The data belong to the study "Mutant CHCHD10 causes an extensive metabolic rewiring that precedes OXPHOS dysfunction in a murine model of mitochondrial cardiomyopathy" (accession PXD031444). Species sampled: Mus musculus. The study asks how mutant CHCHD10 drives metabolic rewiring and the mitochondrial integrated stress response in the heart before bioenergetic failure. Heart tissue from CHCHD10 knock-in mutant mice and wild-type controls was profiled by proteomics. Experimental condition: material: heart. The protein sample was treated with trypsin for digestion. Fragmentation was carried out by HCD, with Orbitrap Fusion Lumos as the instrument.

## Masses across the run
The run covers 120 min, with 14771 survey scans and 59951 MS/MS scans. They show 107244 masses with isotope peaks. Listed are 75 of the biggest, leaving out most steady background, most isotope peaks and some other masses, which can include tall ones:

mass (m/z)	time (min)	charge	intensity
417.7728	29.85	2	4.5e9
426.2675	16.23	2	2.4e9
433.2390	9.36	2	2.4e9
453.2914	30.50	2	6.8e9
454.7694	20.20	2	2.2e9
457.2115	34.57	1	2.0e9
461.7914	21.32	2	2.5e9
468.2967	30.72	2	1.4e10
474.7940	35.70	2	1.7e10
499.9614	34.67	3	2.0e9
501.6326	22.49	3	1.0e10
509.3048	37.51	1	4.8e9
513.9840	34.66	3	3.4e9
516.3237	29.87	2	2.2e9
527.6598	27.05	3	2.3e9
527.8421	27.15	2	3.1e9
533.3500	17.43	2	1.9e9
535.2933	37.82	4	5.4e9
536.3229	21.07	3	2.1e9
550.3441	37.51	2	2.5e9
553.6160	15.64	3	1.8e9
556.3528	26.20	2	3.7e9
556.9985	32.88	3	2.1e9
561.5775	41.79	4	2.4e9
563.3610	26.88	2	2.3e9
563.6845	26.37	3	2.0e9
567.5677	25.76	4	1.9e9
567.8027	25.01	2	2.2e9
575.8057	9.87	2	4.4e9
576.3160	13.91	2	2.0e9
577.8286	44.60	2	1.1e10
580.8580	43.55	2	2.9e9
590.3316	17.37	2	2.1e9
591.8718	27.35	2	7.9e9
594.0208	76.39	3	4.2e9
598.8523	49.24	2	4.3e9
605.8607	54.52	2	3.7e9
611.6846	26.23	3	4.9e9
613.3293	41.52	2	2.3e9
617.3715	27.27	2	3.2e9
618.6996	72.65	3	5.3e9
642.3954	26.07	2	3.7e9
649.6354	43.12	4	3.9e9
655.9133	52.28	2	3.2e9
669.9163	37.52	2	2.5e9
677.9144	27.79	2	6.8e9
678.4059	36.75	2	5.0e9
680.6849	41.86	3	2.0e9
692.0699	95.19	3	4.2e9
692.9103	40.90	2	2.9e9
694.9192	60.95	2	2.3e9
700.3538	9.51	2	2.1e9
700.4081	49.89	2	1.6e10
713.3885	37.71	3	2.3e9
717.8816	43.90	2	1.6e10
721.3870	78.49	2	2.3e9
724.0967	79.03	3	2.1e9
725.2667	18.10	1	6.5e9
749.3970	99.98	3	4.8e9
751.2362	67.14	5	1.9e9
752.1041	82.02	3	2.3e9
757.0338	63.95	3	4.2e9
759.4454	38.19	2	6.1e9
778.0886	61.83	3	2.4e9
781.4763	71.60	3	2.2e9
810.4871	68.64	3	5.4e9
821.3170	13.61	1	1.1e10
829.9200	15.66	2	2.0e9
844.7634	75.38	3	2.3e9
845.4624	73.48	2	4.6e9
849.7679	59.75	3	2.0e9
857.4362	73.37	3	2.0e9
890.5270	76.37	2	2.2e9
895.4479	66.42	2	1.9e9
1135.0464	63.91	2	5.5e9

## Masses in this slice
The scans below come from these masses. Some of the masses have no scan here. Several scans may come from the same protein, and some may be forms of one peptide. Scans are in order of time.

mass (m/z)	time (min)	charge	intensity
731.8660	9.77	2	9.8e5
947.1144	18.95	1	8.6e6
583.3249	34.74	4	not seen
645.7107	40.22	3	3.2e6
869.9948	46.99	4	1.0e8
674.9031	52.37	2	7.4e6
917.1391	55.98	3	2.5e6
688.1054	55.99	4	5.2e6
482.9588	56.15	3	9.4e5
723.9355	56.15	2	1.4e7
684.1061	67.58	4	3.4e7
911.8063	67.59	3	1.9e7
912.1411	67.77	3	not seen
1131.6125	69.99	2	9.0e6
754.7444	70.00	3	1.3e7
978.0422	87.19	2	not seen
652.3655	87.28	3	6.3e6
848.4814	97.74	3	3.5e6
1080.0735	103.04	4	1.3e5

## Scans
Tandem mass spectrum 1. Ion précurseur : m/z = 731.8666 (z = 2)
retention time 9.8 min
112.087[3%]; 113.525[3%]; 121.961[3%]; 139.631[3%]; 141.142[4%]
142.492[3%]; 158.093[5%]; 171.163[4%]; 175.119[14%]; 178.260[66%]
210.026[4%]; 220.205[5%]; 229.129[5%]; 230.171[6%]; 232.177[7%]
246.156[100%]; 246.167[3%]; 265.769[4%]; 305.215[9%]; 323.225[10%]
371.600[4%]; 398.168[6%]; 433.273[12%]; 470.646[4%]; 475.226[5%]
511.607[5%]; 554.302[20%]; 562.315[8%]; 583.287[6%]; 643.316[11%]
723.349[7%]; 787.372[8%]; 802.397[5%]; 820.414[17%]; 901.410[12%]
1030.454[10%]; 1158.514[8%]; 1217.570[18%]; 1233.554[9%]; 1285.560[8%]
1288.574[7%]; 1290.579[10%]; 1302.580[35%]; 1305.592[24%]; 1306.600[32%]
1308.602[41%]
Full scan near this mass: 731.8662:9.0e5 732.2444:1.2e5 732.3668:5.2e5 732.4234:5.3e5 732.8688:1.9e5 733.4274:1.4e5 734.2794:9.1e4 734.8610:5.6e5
Annotation: 246.156 [y2] | 1217.570 [b10] | 820.414 [b5] | 175.119 [y1] | 901.410 [y10] | 433.273 [b1] | 643.316 [y7] | 1030.454 [y11] | 305.215 [tag ion] | 787.372 [y9] | 562.315 [b2] | 723.349 [p-NH3²⁺] | 398.168 [int. PAGGD] | 475.226 [y5] | 802.397 [b5-H2O] | 229.129 [y2-NH3] | 158.093 [y1-NH3] | 112.087 [Imm-R-NH3]
Proposed peptide: (+304.21)-QENGSPAGGDAR, confident
Source protein: Acyl-CoA:lysophosphatidylglycerol acyltransferase 1 (Lpgat1, Q91YX5)

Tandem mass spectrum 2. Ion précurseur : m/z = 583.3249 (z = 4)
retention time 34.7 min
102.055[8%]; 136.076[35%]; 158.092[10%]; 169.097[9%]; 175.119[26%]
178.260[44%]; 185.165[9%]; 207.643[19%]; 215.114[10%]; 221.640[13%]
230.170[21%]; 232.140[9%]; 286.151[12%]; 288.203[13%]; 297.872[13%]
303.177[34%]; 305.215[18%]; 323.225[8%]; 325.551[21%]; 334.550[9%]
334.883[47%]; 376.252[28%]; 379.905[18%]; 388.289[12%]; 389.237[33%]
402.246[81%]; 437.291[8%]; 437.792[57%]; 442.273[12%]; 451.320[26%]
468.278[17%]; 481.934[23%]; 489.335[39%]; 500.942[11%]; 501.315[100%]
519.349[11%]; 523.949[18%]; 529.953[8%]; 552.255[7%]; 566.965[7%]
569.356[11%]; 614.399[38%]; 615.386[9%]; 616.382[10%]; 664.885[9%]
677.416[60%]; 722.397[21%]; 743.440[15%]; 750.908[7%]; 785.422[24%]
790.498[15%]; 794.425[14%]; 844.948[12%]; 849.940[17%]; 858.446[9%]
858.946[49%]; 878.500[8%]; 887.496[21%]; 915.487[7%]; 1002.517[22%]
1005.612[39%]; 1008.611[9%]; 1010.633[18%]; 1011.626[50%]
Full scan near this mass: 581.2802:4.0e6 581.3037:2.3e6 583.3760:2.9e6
Annotation: 501.315 [y5] | 402.246 [y4] | 437.792 [b2²⁺] | 858.946 [b9²⁺] | 334.883 [b3³⁺] | 614.399 [y6] | 136.076 [Imm-Y] | 303.177 [y3] | 389.237 [b4³⁺] | 175.119 [y1] | 785.422 [b8-H2O²⁺] | 481.934 [b6³⁺] | 1002.517 [y10] | 887.496 [y9] | 722.397 [b6²⁺] | 305.215 [tag ion] | 849.940 [b9-H2O²⁺] | 743.440 [y7] | 794.425 [b8²⁺] | 221.640 [b1²⁺] | 286.151 [y3-NH3] | 442.273 [b1] | 500.942 [b7³⁺] | 158.092 [y1-NH3] | 215.114 [y2-NH3] | 232.140 [y2] | 664.885 [b5²⁺] | 102.055 [Imm-E] | 529.953 [b8³⁺] | 915.487 [b10²⁺] | 750.908 [b7²⁺]
Proposed peptide: (+304.21)-HK(+304.21)QYYDGSEIVVAGR, confident
Source protein: Inter-alpha-trypsin inhibitor heavy chain H1 (Itih1, Q61702)

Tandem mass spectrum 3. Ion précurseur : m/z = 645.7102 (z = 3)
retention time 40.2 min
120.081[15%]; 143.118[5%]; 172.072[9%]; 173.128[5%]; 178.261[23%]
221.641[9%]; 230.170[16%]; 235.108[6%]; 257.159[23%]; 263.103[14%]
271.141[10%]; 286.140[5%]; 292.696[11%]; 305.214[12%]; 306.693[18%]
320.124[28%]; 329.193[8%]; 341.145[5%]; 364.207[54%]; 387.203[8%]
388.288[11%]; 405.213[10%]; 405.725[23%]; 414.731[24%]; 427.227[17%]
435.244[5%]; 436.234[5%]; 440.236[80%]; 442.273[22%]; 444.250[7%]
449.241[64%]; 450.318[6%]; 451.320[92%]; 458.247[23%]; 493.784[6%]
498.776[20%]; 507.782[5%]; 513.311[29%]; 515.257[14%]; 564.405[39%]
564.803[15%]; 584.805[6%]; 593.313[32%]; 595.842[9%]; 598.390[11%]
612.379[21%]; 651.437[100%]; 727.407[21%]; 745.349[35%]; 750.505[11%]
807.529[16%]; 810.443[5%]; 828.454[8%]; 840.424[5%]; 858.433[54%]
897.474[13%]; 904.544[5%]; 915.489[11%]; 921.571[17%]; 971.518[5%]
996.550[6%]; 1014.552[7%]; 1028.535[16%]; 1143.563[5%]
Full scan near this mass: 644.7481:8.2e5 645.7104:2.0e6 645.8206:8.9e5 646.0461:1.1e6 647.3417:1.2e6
Annotation: 651.437 [y3] | 451.320 [y1] | 449.241 [b6-H2O²⁺] | 364.207 [b4²⁺] | 564.405 [y2] | 593.313 [b9²⁺] | 513.311 [b2] | 414.731 [b5²⁺] | 405.725 [b5-H2O²⁺] | 458.247 [b6²⁺] | 257.159 [b2²⁺] | 442.273 [b1] | 612.379 [b3] | 727.407 [b4] | 498.776 [b7-H2O²⁺] | 306.693 [b3²⁺] | 921.571 [y6] | 807.529 [y5] | 564.803 [b8²⁺] | 897.474 [b6-H2O] | 305.214 [tag ion] | 915.489 [b6] | 750.505 [y4] | 271.141 [int. VNG] | 172.072 [int. NG] | 221.641 [b1²⁺] | 828.454 [b5] | 1014.552 [b7] | 996.550 [b7-H2O] | 584.805 [b9-NH3²⁺] | 507.782 [b7²⁺] | 810.443 [b5-H2O] | 904.544 [y6-NH3] | 286.140 [int. AVD]
Proposed peptide: (+304.21)-HAVDTSVNGVSIK(+304.21), confident
Source protein: Inter-alpha-trypsin inhibitor heavy chain H1 (Itih1, Q61702)

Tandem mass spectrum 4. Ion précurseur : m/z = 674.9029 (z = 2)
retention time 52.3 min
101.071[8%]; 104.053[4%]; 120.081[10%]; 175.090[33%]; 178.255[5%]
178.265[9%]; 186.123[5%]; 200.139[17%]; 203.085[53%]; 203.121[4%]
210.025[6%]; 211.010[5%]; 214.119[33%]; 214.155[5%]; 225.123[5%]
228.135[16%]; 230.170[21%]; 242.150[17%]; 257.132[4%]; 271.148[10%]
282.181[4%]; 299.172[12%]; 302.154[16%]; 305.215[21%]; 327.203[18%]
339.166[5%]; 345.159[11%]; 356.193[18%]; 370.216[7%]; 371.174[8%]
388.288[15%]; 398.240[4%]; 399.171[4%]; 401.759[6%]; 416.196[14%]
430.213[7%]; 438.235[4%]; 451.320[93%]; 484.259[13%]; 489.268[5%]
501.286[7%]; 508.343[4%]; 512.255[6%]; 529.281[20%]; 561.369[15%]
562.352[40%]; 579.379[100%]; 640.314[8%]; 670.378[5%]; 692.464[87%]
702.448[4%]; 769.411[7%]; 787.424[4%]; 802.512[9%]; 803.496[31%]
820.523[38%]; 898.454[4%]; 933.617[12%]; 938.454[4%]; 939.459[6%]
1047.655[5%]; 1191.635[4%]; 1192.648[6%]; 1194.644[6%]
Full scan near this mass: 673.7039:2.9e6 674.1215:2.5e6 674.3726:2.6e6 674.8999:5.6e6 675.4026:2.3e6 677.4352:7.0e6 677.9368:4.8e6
Annotation: 579.379 [y2] | 451.320 [y1] | 692.464 [y3] | 203.085 [b2] | 562.352 [y2-NH3] | 820.523 [y4] | 214.119 [int. VN] | 175.090 [a2] | 803.496 [y4-NH3] | 305.215 [tag ion] | 529.281 [b5] | 356.193 [int. NLQ] | 327.203 [int. VNL] | 242.150 [int. LQ] | 200.139 [int. NL-CO] | 228.135 [int. NL] | 302.154 [b3] | 561.369 [y2-H2O] | 416.196 [b4] | 345.159 [int. MVN] | 802.512 [y4-H2O] | 640.314 [b6-NH3] | 101.071 [Imm-Q] | 501.286 [a5] | 512.255 [b5-NH3] | 186.123 [int. VN-CO] | 214.155 [int. LQ-CO] | 1047.655 [y6] | 104.053 [Imm-M] | 399.171 [b4-NH3]
Proposed peptide: AMVNLQIQK(+304.21), confident
Source protein: CDGSH iron-sulfur domain-containing protein 1 (Cisd1, Q91WS0)

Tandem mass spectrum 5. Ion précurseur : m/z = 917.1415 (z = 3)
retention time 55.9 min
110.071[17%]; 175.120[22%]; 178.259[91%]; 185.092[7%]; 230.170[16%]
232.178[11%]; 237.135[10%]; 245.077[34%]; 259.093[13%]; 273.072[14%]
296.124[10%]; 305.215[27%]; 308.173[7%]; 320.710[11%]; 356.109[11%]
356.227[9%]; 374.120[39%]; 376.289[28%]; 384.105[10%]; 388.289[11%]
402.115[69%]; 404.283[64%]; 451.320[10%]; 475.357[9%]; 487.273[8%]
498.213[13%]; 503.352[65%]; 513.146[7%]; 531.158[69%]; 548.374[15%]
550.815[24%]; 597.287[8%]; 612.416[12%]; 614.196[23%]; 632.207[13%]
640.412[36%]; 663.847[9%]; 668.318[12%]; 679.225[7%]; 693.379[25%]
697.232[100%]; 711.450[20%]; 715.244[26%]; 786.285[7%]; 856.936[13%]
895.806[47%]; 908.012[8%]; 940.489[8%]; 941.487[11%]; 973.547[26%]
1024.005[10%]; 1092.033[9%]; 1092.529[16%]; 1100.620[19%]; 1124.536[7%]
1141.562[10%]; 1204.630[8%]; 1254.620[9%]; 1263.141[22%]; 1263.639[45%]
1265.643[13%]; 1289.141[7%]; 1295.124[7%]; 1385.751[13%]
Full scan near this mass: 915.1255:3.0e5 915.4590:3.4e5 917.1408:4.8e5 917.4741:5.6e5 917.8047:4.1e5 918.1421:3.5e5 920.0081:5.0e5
Annotation: 503.352 [b2] | 404.283 [b1] | 895.806 [p-CH4SO³⁺] | 640.412 [b3] | 376.289 [a1] | 305.215 [tag ion] | 973.547 [b6] | 693.379 [y9²⁺] | 550.815 [y6²⁺] | 175.120 [y1] | 711.450 [b4] | 1100.620 [y6] | 110.071 [Imm-H] | 1385.751 [y9] | 498.213 [y3] | 612.416 [a3] | 668.318 [y5] | 320.710 [b3²⁺] | 356.227 [b4²⁺] | 475.357 [a2] | 487.273 [b6²⁺] | 597.287 [y4] | 308.173 [int. VHA]
Proposed peptide: (+304.21)-VVHAFDM(+15.99)EDLGDK(+304.21)AVYC(+57.02)R, confident
Source protein: CDGSH iron-sulfur domain-containing protein 1 (Cisd1, Q91WS0)

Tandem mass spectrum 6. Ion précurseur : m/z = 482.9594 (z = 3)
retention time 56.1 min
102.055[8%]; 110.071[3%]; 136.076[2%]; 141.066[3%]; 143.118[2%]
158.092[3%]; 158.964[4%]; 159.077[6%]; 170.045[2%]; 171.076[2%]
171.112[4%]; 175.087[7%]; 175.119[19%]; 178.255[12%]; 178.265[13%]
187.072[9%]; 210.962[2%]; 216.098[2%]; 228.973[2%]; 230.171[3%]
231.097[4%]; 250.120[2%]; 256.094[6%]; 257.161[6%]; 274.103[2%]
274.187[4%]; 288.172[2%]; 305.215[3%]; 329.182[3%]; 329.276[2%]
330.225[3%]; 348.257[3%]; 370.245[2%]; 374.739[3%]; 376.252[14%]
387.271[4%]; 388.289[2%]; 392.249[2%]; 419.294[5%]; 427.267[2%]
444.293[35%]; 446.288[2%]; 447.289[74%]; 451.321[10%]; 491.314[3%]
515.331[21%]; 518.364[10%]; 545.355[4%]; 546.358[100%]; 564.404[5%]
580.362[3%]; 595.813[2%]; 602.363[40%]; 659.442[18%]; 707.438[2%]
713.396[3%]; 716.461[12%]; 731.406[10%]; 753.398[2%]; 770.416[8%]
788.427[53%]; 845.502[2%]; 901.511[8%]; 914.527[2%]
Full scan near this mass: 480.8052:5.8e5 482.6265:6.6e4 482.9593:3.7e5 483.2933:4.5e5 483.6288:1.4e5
Annotation: 546.358 [b3] | 447.289 [b2] | 788.427 [y8] | 602.363 [y6] | 444.293 [y4] | 515.331 [y5] | 175.119 [y1] | 659.442 [b4] | 376.252 [b1] | 716.461 [b5] | 518.364 [a3] | 731.406 [y7] | 187.072 [int. GE] | 770.416 [y8-H2O] | 102.055 [Imm-E] | 901.511 [y9] | 159.077 [int. SA] | 256.094 [int. GES-H2O] | 257.161 [y2-NH3] | 419.294 [a2] | 274.187 [y2] | 171.112 [int. AV] | 387.271 [y3] | 158.092 [y1-NH3] | 305.215 [tag ion] | 329.182 [int. SAGL] | 141.066 [int. SA-H2O] | 713.396 [y7-H2O] | 348.257 [a1] | 274.103 [int. GES] | 370.245 [y3-NH3] | 216.098 [int. SAG] | 427.267 [y4-NH3] | 914.527 [b7-H2O] | 143.118 [int. AV-CO] | 845.502 [b6]
Proposed peptide: (+304.21)-AAVLGESAGLVR, confident
Source protein: Inter-alpha-trypsin inhibitor heavy chain H1 (Itih1, Q61702)

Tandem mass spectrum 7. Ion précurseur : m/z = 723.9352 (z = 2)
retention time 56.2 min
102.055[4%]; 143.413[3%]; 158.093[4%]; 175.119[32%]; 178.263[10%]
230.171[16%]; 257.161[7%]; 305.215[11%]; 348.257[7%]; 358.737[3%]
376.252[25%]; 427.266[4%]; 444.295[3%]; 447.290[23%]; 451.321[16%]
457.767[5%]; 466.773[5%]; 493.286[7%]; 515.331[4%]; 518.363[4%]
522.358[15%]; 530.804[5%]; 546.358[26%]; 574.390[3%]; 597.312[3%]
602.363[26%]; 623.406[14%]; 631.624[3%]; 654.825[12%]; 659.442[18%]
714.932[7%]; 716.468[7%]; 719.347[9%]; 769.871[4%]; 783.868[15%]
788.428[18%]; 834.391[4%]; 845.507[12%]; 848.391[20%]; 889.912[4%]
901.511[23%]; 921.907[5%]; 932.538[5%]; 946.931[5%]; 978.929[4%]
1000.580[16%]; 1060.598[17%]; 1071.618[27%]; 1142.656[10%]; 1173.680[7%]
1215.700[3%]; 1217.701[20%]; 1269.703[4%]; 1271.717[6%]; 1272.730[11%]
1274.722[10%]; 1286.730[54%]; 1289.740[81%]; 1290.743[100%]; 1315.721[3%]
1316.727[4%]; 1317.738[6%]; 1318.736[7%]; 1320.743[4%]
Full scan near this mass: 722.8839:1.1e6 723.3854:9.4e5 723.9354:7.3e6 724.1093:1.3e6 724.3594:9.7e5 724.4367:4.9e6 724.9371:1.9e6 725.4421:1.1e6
Same neutral mass as scan 6, at another charge and at about the same time. Recurring here: that scan's b5, b6, y1, y4, y5, y6, y8 and y9.
Annotation: 175.119 [y1] | 1071.618 [y11] | 602.363 [y6] | 546.358 [b3] | 376.252 [b1] | 447.290 [b2] | 901.511 [y9] | 659.442 [b4] | 788.428 [y8] | 1060.598 [b9] | 1000.580 [y10] | 845.507 [b6] | 305.215 [tag ion] | 257.161 [y2-NH3] | 716.468 [b5] | 1173.680 [b10] | 348.257 [a1] | 714.932 [p-H2O²⁺] | 932.538 [b7] | 102.055 [Imm-E] | 518.363 [a3] | 515.331 [y5] | 158.093 [y1-NH3] | 427.266 [y4-NH3] | 444.295 [y4]
Proposed peptide: (+304.21)-AAVLGESAGLVR, confident
Source protein: Inter-alpha-trypsin inhibitor heavy chain H1 (Itih1, Q61702)

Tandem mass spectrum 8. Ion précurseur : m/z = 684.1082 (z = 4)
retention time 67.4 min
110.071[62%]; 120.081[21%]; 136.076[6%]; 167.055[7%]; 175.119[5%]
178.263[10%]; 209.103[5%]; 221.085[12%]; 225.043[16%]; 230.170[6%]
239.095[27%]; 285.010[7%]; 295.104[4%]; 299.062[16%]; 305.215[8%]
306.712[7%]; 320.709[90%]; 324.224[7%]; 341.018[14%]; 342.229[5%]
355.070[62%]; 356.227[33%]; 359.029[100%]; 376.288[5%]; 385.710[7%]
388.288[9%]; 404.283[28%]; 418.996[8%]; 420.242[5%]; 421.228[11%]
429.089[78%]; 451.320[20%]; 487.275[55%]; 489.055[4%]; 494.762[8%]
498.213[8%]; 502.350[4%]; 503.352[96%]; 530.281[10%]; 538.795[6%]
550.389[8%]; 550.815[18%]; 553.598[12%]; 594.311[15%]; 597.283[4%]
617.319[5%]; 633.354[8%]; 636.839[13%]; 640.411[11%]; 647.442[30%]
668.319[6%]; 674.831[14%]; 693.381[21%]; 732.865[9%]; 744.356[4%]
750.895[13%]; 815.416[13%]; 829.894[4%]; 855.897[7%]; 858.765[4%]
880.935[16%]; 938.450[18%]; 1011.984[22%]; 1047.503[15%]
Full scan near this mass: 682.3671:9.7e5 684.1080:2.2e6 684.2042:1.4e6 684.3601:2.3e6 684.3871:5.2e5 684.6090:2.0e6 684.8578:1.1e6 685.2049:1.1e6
Against scan 5, the neutral mass is about 16.00 Da lighter. Shared peaks include that scan's b4²⁺, b6²⁺, y1, y3, y4, y5, y6²⁺ and y9²⁺.
Annotation: 503.352 [b2] | 320.709 [b3²⁺] | 110.071 [Imm-H] | 487.275 [b6²⁺] | 356.227 [b4²⁺] | 404.283 [b1] | 1011.984 [y14²⁺] | 120.081 [Imm-F] | 693.381 [y9²⁺] | 550.815 [y6²⁺] | 938.450 [y13²⁺] | 880.935 [y12²⁺] | 1047.503 [y15²⁺] | 674.831 [b9²⁺] | 750.895 [y10²⁺] | 815.416 [y11²⁺] | 636.839 [y8²⁺] | 640.411 [b3] | 498.213 [y3] | 305.215 [tag ion] | 136.076 [Imm-Y] | 668.319 [y5] | 175.119 [y1] | 617.319 [b8²⁺] | 376.288 [a1] | 209.103 [int. HA] | 744.356 [y16³⁺] | 597.283 [y4]
Proposed peptide: (+304.21)-VVHAFDMEDLGDK(+304.21)AVYC(+57.02)R, confident
Source protein: CDGSH iron-sulfur domain-containing protein 1 (Cisd1, Q91WS0)

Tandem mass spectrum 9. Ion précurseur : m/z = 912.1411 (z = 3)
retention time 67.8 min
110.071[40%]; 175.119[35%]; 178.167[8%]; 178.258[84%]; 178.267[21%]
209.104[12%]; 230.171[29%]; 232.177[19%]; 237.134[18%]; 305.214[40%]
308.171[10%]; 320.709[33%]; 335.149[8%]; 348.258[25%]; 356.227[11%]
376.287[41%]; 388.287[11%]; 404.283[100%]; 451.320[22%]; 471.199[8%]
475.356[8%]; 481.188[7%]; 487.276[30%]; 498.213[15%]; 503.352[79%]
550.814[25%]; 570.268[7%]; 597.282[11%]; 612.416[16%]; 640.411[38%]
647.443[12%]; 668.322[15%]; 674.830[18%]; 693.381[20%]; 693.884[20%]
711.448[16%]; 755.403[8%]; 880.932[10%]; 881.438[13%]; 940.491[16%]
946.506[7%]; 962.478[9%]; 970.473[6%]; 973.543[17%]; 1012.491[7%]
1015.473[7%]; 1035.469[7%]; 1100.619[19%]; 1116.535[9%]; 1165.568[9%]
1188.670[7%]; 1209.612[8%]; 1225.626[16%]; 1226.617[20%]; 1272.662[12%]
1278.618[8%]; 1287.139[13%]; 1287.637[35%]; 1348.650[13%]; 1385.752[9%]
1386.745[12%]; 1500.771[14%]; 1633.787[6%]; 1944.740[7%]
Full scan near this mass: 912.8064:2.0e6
Annotation: 404.283 [b1] | 503.352 [b2] | 376.287 [a1] | 110.071 [Imm-H] | 305.214 [tag ion] | 640.411 [b3] | 175.119 [y1] | 320.709 [b3²⁺] | 487.276 [b6²⁺] | 550.814 [y6²⁺] | 693.884 [y9²⁺ iso1] | 693.381 [y9²⁺] | 1100.619 [y6] | 674.830 [b9²⁺] | 237.134 [int. VH] | 973.543 [b6] | 612.416 [a3] | 711.448 [b4] | 498.213 [y3] | 668.322 [y5] | 1500.771 [y10] | 1348.650 [b9] | 881.438 [y12²⁺ iso1] | 209.104 [int. HA] | 1386.745 [y9 iso1] | 1272.662 [y8] | 356.227 [b4²⁺] | 597.282 [y4] | 880.932 [y12²⁺] | 308.171 [int. VHA] | 1165.568 [y17²⁺] | 1385.752 [y9] | 475.356 [a2] | 471.199 [int. HAFD] | 335.149 [y2] | 481.188 [y3-NH3] | 1633.787 [b12]
Proposed peptide: (+304.21)-VVHAFDMEDLGDK(+304.21)AVYC(+57.02)R with an M+1 precursor, confident
Source protein: CDGSH iron-sulfur domain-containing protein 1 (Cisd1, Q91WS0)

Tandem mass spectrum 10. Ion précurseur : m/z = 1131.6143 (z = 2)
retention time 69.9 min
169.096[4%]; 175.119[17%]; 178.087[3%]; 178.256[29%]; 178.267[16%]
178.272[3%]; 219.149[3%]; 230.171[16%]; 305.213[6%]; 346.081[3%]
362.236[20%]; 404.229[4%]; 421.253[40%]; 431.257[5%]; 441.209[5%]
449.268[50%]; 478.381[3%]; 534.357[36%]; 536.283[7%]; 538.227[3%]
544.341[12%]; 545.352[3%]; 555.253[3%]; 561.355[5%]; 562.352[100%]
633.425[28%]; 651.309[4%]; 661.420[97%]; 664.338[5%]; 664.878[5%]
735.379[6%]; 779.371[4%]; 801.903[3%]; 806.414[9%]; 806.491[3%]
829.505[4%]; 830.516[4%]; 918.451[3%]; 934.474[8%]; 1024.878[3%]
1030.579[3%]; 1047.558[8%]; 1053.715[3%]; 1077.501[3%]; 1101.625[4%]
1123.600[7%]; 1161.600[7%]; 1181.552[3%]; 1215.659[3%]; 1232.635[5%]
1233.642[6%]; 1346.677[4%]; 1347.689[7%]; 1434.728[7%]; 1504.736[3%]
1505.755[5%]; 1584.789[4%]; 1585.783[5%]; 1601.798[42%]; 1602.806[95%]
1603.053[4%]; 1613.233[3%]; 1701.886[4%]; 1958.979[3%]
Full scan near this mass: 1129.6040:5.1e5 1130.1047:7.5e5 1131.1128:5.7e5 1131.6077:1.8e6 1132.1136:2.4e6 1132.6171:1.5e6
Annotation: 562.352 [b3] | 661.420 [b4] | 449.268 [b2] | 1601.798 [y15] | 421.253 [y3] | 534.357 [a3] | 633.425 [a4] | 362.236 [b1] | 175.119 [y1] | 544.341 [b3-H2O] | 806.414 [y7] | 1047.558 [y9] | 934.474 [y8] | 536.283 [y4] | 1161.600 [y10] | 305.213 [tag ion] | 735.379 [y6] | 1233.642 [y11 iso1] | 1585.783 [y15-NH3 iso1] | 664.338 [y5] | 431.257 [b2-H2O] | 441.209 [int. PASNA] | 1232.635 [y11] | 1346.677 [y12] | 1584.789 [y15-NH3] | 404.229 [y3-NH3] | 169.096 [int. PA] | 829.505 [b6] | 1101.625 [b9] | 555.253 [int. PASNAN] | 1215.659 [b10] | 1030.579 [b8] | 1504.736 [y14]
Proposed peptide: (+304.21)-GSLVPASNANLQAAQDFVR, confident
Source protein: Inter-alpha-trypsin inhibitor heavy chain H1 (Itih1, Q61702)

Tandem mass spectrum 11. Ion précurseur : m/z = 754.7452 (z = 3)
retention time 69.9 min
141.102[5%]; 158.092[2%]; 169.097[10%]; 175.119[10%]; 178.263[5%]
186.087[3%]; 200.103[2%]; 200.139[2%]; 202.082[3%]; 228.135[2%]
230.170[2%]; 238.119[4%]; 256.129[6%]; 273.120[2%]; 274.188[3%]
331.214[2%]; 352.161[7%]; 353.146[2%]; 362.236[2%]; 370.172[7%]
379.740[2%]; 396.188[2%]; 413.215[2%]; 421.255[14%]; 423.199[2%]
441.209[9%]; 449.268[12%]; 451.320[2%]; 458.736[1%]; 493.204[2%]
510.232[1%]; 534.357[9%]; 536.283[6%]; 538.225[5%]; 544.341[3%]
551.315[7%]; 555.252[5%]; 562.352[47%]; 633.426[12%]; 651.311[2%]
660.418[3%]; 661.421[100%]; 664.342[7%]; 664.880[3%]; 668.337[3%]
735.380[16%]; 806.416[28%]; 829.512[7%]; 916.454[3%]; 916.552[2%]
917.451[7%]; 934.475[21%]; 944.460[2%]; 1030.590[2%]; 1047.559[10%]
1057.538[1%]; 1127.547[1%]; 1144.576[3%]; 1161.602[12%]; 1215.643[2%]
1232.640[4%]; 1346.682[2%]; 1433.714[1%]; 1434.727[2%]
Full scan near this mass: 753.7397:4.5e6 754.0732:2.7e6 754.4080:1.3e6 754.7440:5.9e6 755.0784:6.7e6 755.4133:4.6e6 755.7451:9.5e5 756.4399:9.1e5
Same neutral mass as scan 10, at another charge and at about the same time. Recurring here: that scan's y5, y6, y7, y8, y9, y10, y11 and y12.
Annotation: 661.421 [b4] | 562.352 [b3] | 806.416 [y7] | 934.475 [y8] | 735.380 [y6] | 421.255 [y3] | 1161.602 [y10] | 449.268 [b2] | 633.426 [a4] | 169.097 [int. PA] | 175.119 [y1] | 1047.559 [y9] | 534.357 [a3] | 441.209 [int. PASNA] | 917.451 [y8-NH3] | 829.512 [b6] | 370.172 [int. PASN] | 664.342 [y5] | 256.129 [int. PAS] | 536.283 [y4] | 555.252 [int. PASNAN] | 141.102 [int. PA-CO] | 238.119 [int. PAS-H2O] | 1232.640 [y11] | 202.082 [int. SN] | 186.087 [int. NA] | 274.188 [y2] | 1144.576 [y10-NH3] | 544.341 [b3-H2O] | 273.120 [int. ASN] | 228.135 [int. NL] | 1346.682 [y12] | 362.236 [b1] | 200.139 [int. NL-CO] | 413.215 [int. NANL] | 916.552 [b7] | 158.092 [y1-NH3] | 200.103 [int. QA] | 1434.727 [y13 iso1] | 1030.590 [b8] | 1433.714 [y13] | 458.736 [y8-H2O²⁺]
Proposed peptide: (+304.21)-GSLVPASNANLQAAQDFVR, confident
Source protein: Inter-alpha-trypsin inhibitor heavy chain H1 (Itih1, Q61702)

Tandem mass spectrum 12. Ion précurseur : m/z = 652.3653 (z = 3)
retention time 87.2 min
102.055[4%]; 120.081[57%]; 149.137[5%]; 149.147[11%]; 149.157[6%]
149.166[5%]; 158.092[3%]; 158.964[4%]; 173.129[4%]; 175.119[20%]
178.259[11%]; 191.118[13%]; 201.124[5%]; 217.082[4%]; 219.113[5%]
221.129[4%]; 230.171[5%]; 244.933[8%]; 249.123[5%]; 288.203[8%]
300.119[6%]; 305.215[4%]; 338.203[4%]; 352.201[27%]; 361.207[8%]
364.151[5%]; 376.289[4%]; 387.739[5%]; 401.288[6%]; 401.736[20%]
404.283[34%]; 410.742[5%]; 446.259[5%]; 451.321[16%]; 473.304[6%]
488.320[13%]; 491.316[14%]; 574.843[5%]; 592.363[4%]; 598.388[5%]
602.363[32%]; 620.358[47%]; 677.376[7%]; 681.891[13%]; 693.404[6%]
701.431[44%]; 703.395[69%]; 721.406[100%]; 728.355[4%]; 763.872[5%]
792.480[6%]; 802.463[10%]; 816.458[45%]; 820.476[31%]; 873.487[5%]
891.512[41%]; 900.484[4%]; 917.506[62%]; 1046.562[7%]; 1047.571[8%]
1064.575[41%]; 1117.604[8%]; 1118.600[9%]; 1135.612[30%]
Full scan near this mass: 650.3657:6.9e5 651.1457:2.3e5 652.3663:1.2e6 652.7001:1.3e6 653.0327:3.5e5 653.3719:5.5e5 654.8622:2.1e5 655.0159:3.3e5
Annotation: 721.406 [b4] | 703.395 [b4-H2O] | 917.506 [y8] | 120.081 [Imm-F] | 620.358 [b3] | 816.458 [y7] | 701.431 [y6] | 891.512 [b6] | 1064.575 [y9] | 404.283 [b1] | 602.363 [y5] | 820.476 [b5] | 1135.612 [y10] | 175.119 [y1] | 491.316 [b2] | 191.118 [int. AF-CO] | 488.320 [y4] | 802.463 [b5-H2O] | 1118.600 [y10-H2O iso1] | 1117.604 [y10-H2O] | 1047.571 [y9-H2O iso1] | 288.203 [y2] | 1046.562 [y9-H2O] | 792.480 [a5] | 401.288 [y3] | 473.304 [b2-H2O] | 249.123 [int. FT] | 364.151 [int. FTD] | 219.113 [int. AF] | 201.124 [int. TV] | 376.289 [a1] | 221.129 [int. FT-CO] | 102.055 [Imm-E] | 900.484 [y8-NH3] | 592.363 [a3] | 173.129 [int. TV-CO] | 305.215 [tag ion] | 217.082 [int. SE] | 158.092 [y1-NH3]
Proposed peptide: (+304.21)-VSETVAFTDVNSILR, confident
Source protein: Bifunctional glutamate/proline--tRNA ligase (Eprs1, Q8CGC7)

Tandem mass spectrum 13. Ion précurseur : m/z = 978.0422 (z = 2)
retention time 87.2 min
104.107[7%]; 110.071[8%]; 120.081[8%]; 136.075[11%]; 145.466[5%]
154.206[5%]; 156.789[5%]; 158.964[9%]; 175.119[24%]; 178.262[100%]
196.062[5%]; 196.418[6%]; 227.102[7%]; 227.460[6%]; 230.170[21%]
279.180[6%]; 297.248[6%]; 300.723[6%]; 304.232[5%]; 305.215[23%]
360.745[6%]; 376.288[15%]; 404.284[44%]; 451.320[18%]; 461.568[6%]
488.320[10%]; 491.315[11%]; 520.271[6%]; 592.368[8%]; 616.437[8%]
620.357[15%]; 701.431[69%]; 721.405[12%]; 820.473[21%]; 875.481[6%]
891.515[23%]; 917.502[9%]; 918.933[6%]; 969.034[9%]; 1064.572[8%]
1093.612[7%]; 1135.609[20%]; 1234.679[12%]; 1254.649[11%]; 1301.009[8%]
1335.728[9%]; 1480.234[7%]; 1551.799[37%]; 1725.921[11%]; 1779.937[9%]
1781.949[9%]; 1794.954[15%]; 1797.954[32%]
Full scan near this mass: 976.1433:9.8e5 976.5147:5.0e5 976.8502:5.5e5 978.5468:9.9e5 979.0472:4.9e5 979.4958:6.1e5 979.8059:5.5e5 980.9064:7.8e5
Same neutral mass as scan 12, in a different charge state and at about the same time. Recurring here: that scan's b5, b6, y1, y4, y6, y8, y9 and y10.
Annotation: 701.431 [y6] | 404.284 [b1] | 1551.799 [y14] | 175.119 [y1] | 891.515 [b6] | 305.215 [tag ion] | 820.473 [b5] | 1135.609 [y10] | 376.288 [a1] | 620.357 [b3] | 1234.679 [y11] | 721.405 [b4] | 1254.649 [b9] | 491.315 [b2] | 488.320 [y4] | 1335.728 [y12] | 917.502 [y8] | 969.034 [p-H2O²⁺] | 1064.572 [y9] | 592.368 [a3] | 120.081 [Imm-F]
Proposed peptide: (+304.21)-VSETVAFTDVNSILR, confident
Source protein: Bifunctional glutamate/proline--tRNA ligase (Eprs1, Q8CGC7)

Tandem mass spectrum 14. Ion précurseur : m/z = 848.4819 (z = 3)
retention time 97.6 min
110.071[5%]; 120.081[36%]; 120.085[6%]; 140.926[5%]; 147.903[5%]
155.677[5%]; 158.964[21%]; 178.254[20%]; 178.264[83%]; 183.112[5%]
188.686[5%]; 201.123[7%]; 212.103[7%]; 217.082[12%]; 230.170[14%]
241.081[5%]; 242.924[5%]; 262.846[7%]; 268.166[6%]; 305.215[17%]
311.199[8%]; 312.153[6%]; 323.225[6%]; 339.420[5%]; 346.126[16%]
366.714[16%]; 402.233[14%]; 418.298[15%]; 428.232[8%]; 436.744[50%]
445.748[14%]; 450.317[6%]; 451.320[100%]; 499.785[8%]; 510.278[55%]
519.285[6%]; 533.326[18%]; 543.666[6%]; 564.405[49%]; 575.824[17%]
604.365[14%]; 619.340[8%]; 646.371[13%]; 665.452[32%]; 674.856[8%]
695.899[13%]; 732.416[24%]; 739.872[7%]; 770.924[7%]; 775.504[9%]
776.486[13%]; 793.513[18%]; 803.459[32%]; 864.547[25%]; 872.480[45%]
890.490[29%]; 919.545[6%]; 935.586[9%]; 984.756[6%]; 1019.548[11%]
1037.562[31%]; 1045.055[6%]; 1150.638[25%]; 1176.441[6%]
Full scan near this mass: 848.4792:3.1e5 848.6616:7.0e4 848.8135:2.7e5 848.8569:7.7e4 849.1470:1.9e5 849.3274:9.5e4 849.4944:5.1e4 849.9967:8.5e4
Annotation: 451.320 [y1] | 564.405 [y2] | 872.480 [b6-H2O] | 120.081 [Imm-F] | 803.459 [b5] | 665.452 [y3] | 1037.562 [b7] | 890.490 [b6] | 1150.638 [b8] | 864.547 [y5] | 732.416 [b4] | 793.513 [y4] | 533.326 [b2] | 305.215 [tag ion] | 346.126 [int. SEE] | 418.298 [b1] | 604.365 [b3] | 776.486 [y4-NH3] | 217.082 [int. SE] | 1019.548 [b7-H2O] | 935.586 [y6] | 775.504 [y4-H2O] | 201.123 [int. LS] | 183.112 [int. LS-H2O]
Proposed peptide: (+304.21)-LDAQASFLSEELAAQTIK(+304.21), confident
Source protein: Inter-alpha-trypsin inhibitor heavy chain H1 (Itih1, Q61702)

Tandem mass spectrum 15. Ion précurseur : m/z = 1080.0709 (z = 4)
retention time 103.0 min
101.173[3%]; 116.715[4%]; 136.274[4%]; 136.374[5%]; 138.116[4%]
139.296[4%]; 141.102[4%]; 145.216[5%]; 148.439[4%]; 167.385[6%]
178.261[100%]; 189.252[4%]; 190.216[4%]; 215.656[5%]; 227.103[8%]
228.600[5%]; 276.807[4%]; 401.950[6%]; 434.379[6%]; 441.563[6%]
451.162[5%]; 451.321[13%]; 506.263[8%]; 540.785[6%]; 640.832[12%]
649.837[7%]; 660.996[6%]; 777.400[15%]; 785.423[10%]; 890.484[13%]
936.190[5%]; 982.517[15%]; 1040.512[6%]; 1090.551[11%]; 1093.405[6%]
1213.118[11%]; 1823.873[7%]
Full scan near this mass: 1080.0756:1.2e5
Annotation: 982.517 [y15²⁺] | 777.400 [b13²⁺] | 890.484 [b15²⁺] | 451.321 [y1] | 640.832 [b10-H2O²⁺] | 1090.551 [y17²⁺] | 785.423 [b5] | 506.263 [b7²⁺] | 649.837 [b10²⁺]
Proposed peptide: (+304.21)-AQGSHPELSSPASILIMLTDGEPTEGETDRSQILK(+304.21) with an M+1 precursor, possible
Source protein: Inter-alpha-trypsin inhibitor heavy chain H1 (Itih1, Q61702), if the peptide is right

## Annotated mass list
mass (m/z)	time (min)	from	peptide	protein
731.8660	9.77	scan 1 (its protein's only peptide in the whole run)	(+304.21)-QENGSPAGGDAR	Lpgat1 (rests on one peptide)
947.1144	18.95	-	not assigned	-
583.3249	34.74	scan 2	(+304.21)-HK(+304.21)QYYDGSEIVVAGR	Itih1
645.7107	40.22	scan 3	(+304.21)-HAVDTSVNGVSIK(+304.21)	Itih1
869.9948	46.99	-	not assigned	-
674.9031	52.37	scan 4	AMVNLQIQK(+304.21)	Cisd1
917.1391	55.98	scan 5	(+304.21)-VVHAFDM(+15.99)EDLGDK(+304.21)AVYC(+57.02)R	Cisd1
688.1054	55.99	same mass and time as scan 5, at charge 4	(+304.21)-VVHAFDM(+15.99)EDLGDK(+304.21)AVYC(+57.02)R	Cisd1
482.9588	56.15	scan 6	(+304.21)-AAVLGESAGLVR	Itih1
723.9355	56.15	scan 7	(+304.21)-AAVLGESAGLVR	Itih1
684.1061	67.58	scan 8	(+304.21)-VVHAFDMEDLGDK(+304.21)AVYC(+57.02)R	Cisd1
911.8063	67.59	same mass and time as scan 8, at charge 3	(+304.21)-VVHAFDMEDLGDK(+304.21)AVYC(+57.02)R	Cisd1
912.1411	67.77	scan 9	(+304.21)-VVHAFDMEDLGDK(+304.21)AVYC(+57.02)R with an M+1 precursor	Cisd1
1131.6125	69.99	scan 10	(+304.21)-GSLVPASNANLQAAQDFVR	Itih1
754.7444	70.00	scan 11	(+304.21)-GSLVPASNANLQAAQDFVR	Itih1
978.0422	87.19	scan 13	(+304.21)-VSETVAFTDVNSILR	Eprs1
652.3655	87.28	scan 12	(+304.21)-VSETVAFTDVNSILR	Eprs1
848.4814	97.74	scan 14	(+304.21)-LDAQASFLSEELAAQTIK(+304.21)	Itih1
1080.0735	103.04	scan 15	(+304.21)-AQGSHPELSSPASILIMLTDGEPTEGETDRSQILK(+304.21) with an M+1 precursor (uncertain)	Itih1, if the peptide is right

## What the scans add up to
- Scans 2, 3, 6, 7, 10, 11 and 14: 5 peptides of Inter-alpha-trypsin inhibitor heavy chain H1 (Itih1, Q61702). These scans cover residues 39-51, 123-134, 202-219, 339-357 and 497-511 of its 907 residues. Scan 15 may belong here too.
- Scans 4, 5, 8 and 9: 2 peptides of CDGSH iron-sulfur domain-containing protein 1 (Cisd1, Q91WS0). These scans cover residues 43-51 and 56-73 of its 108 residues.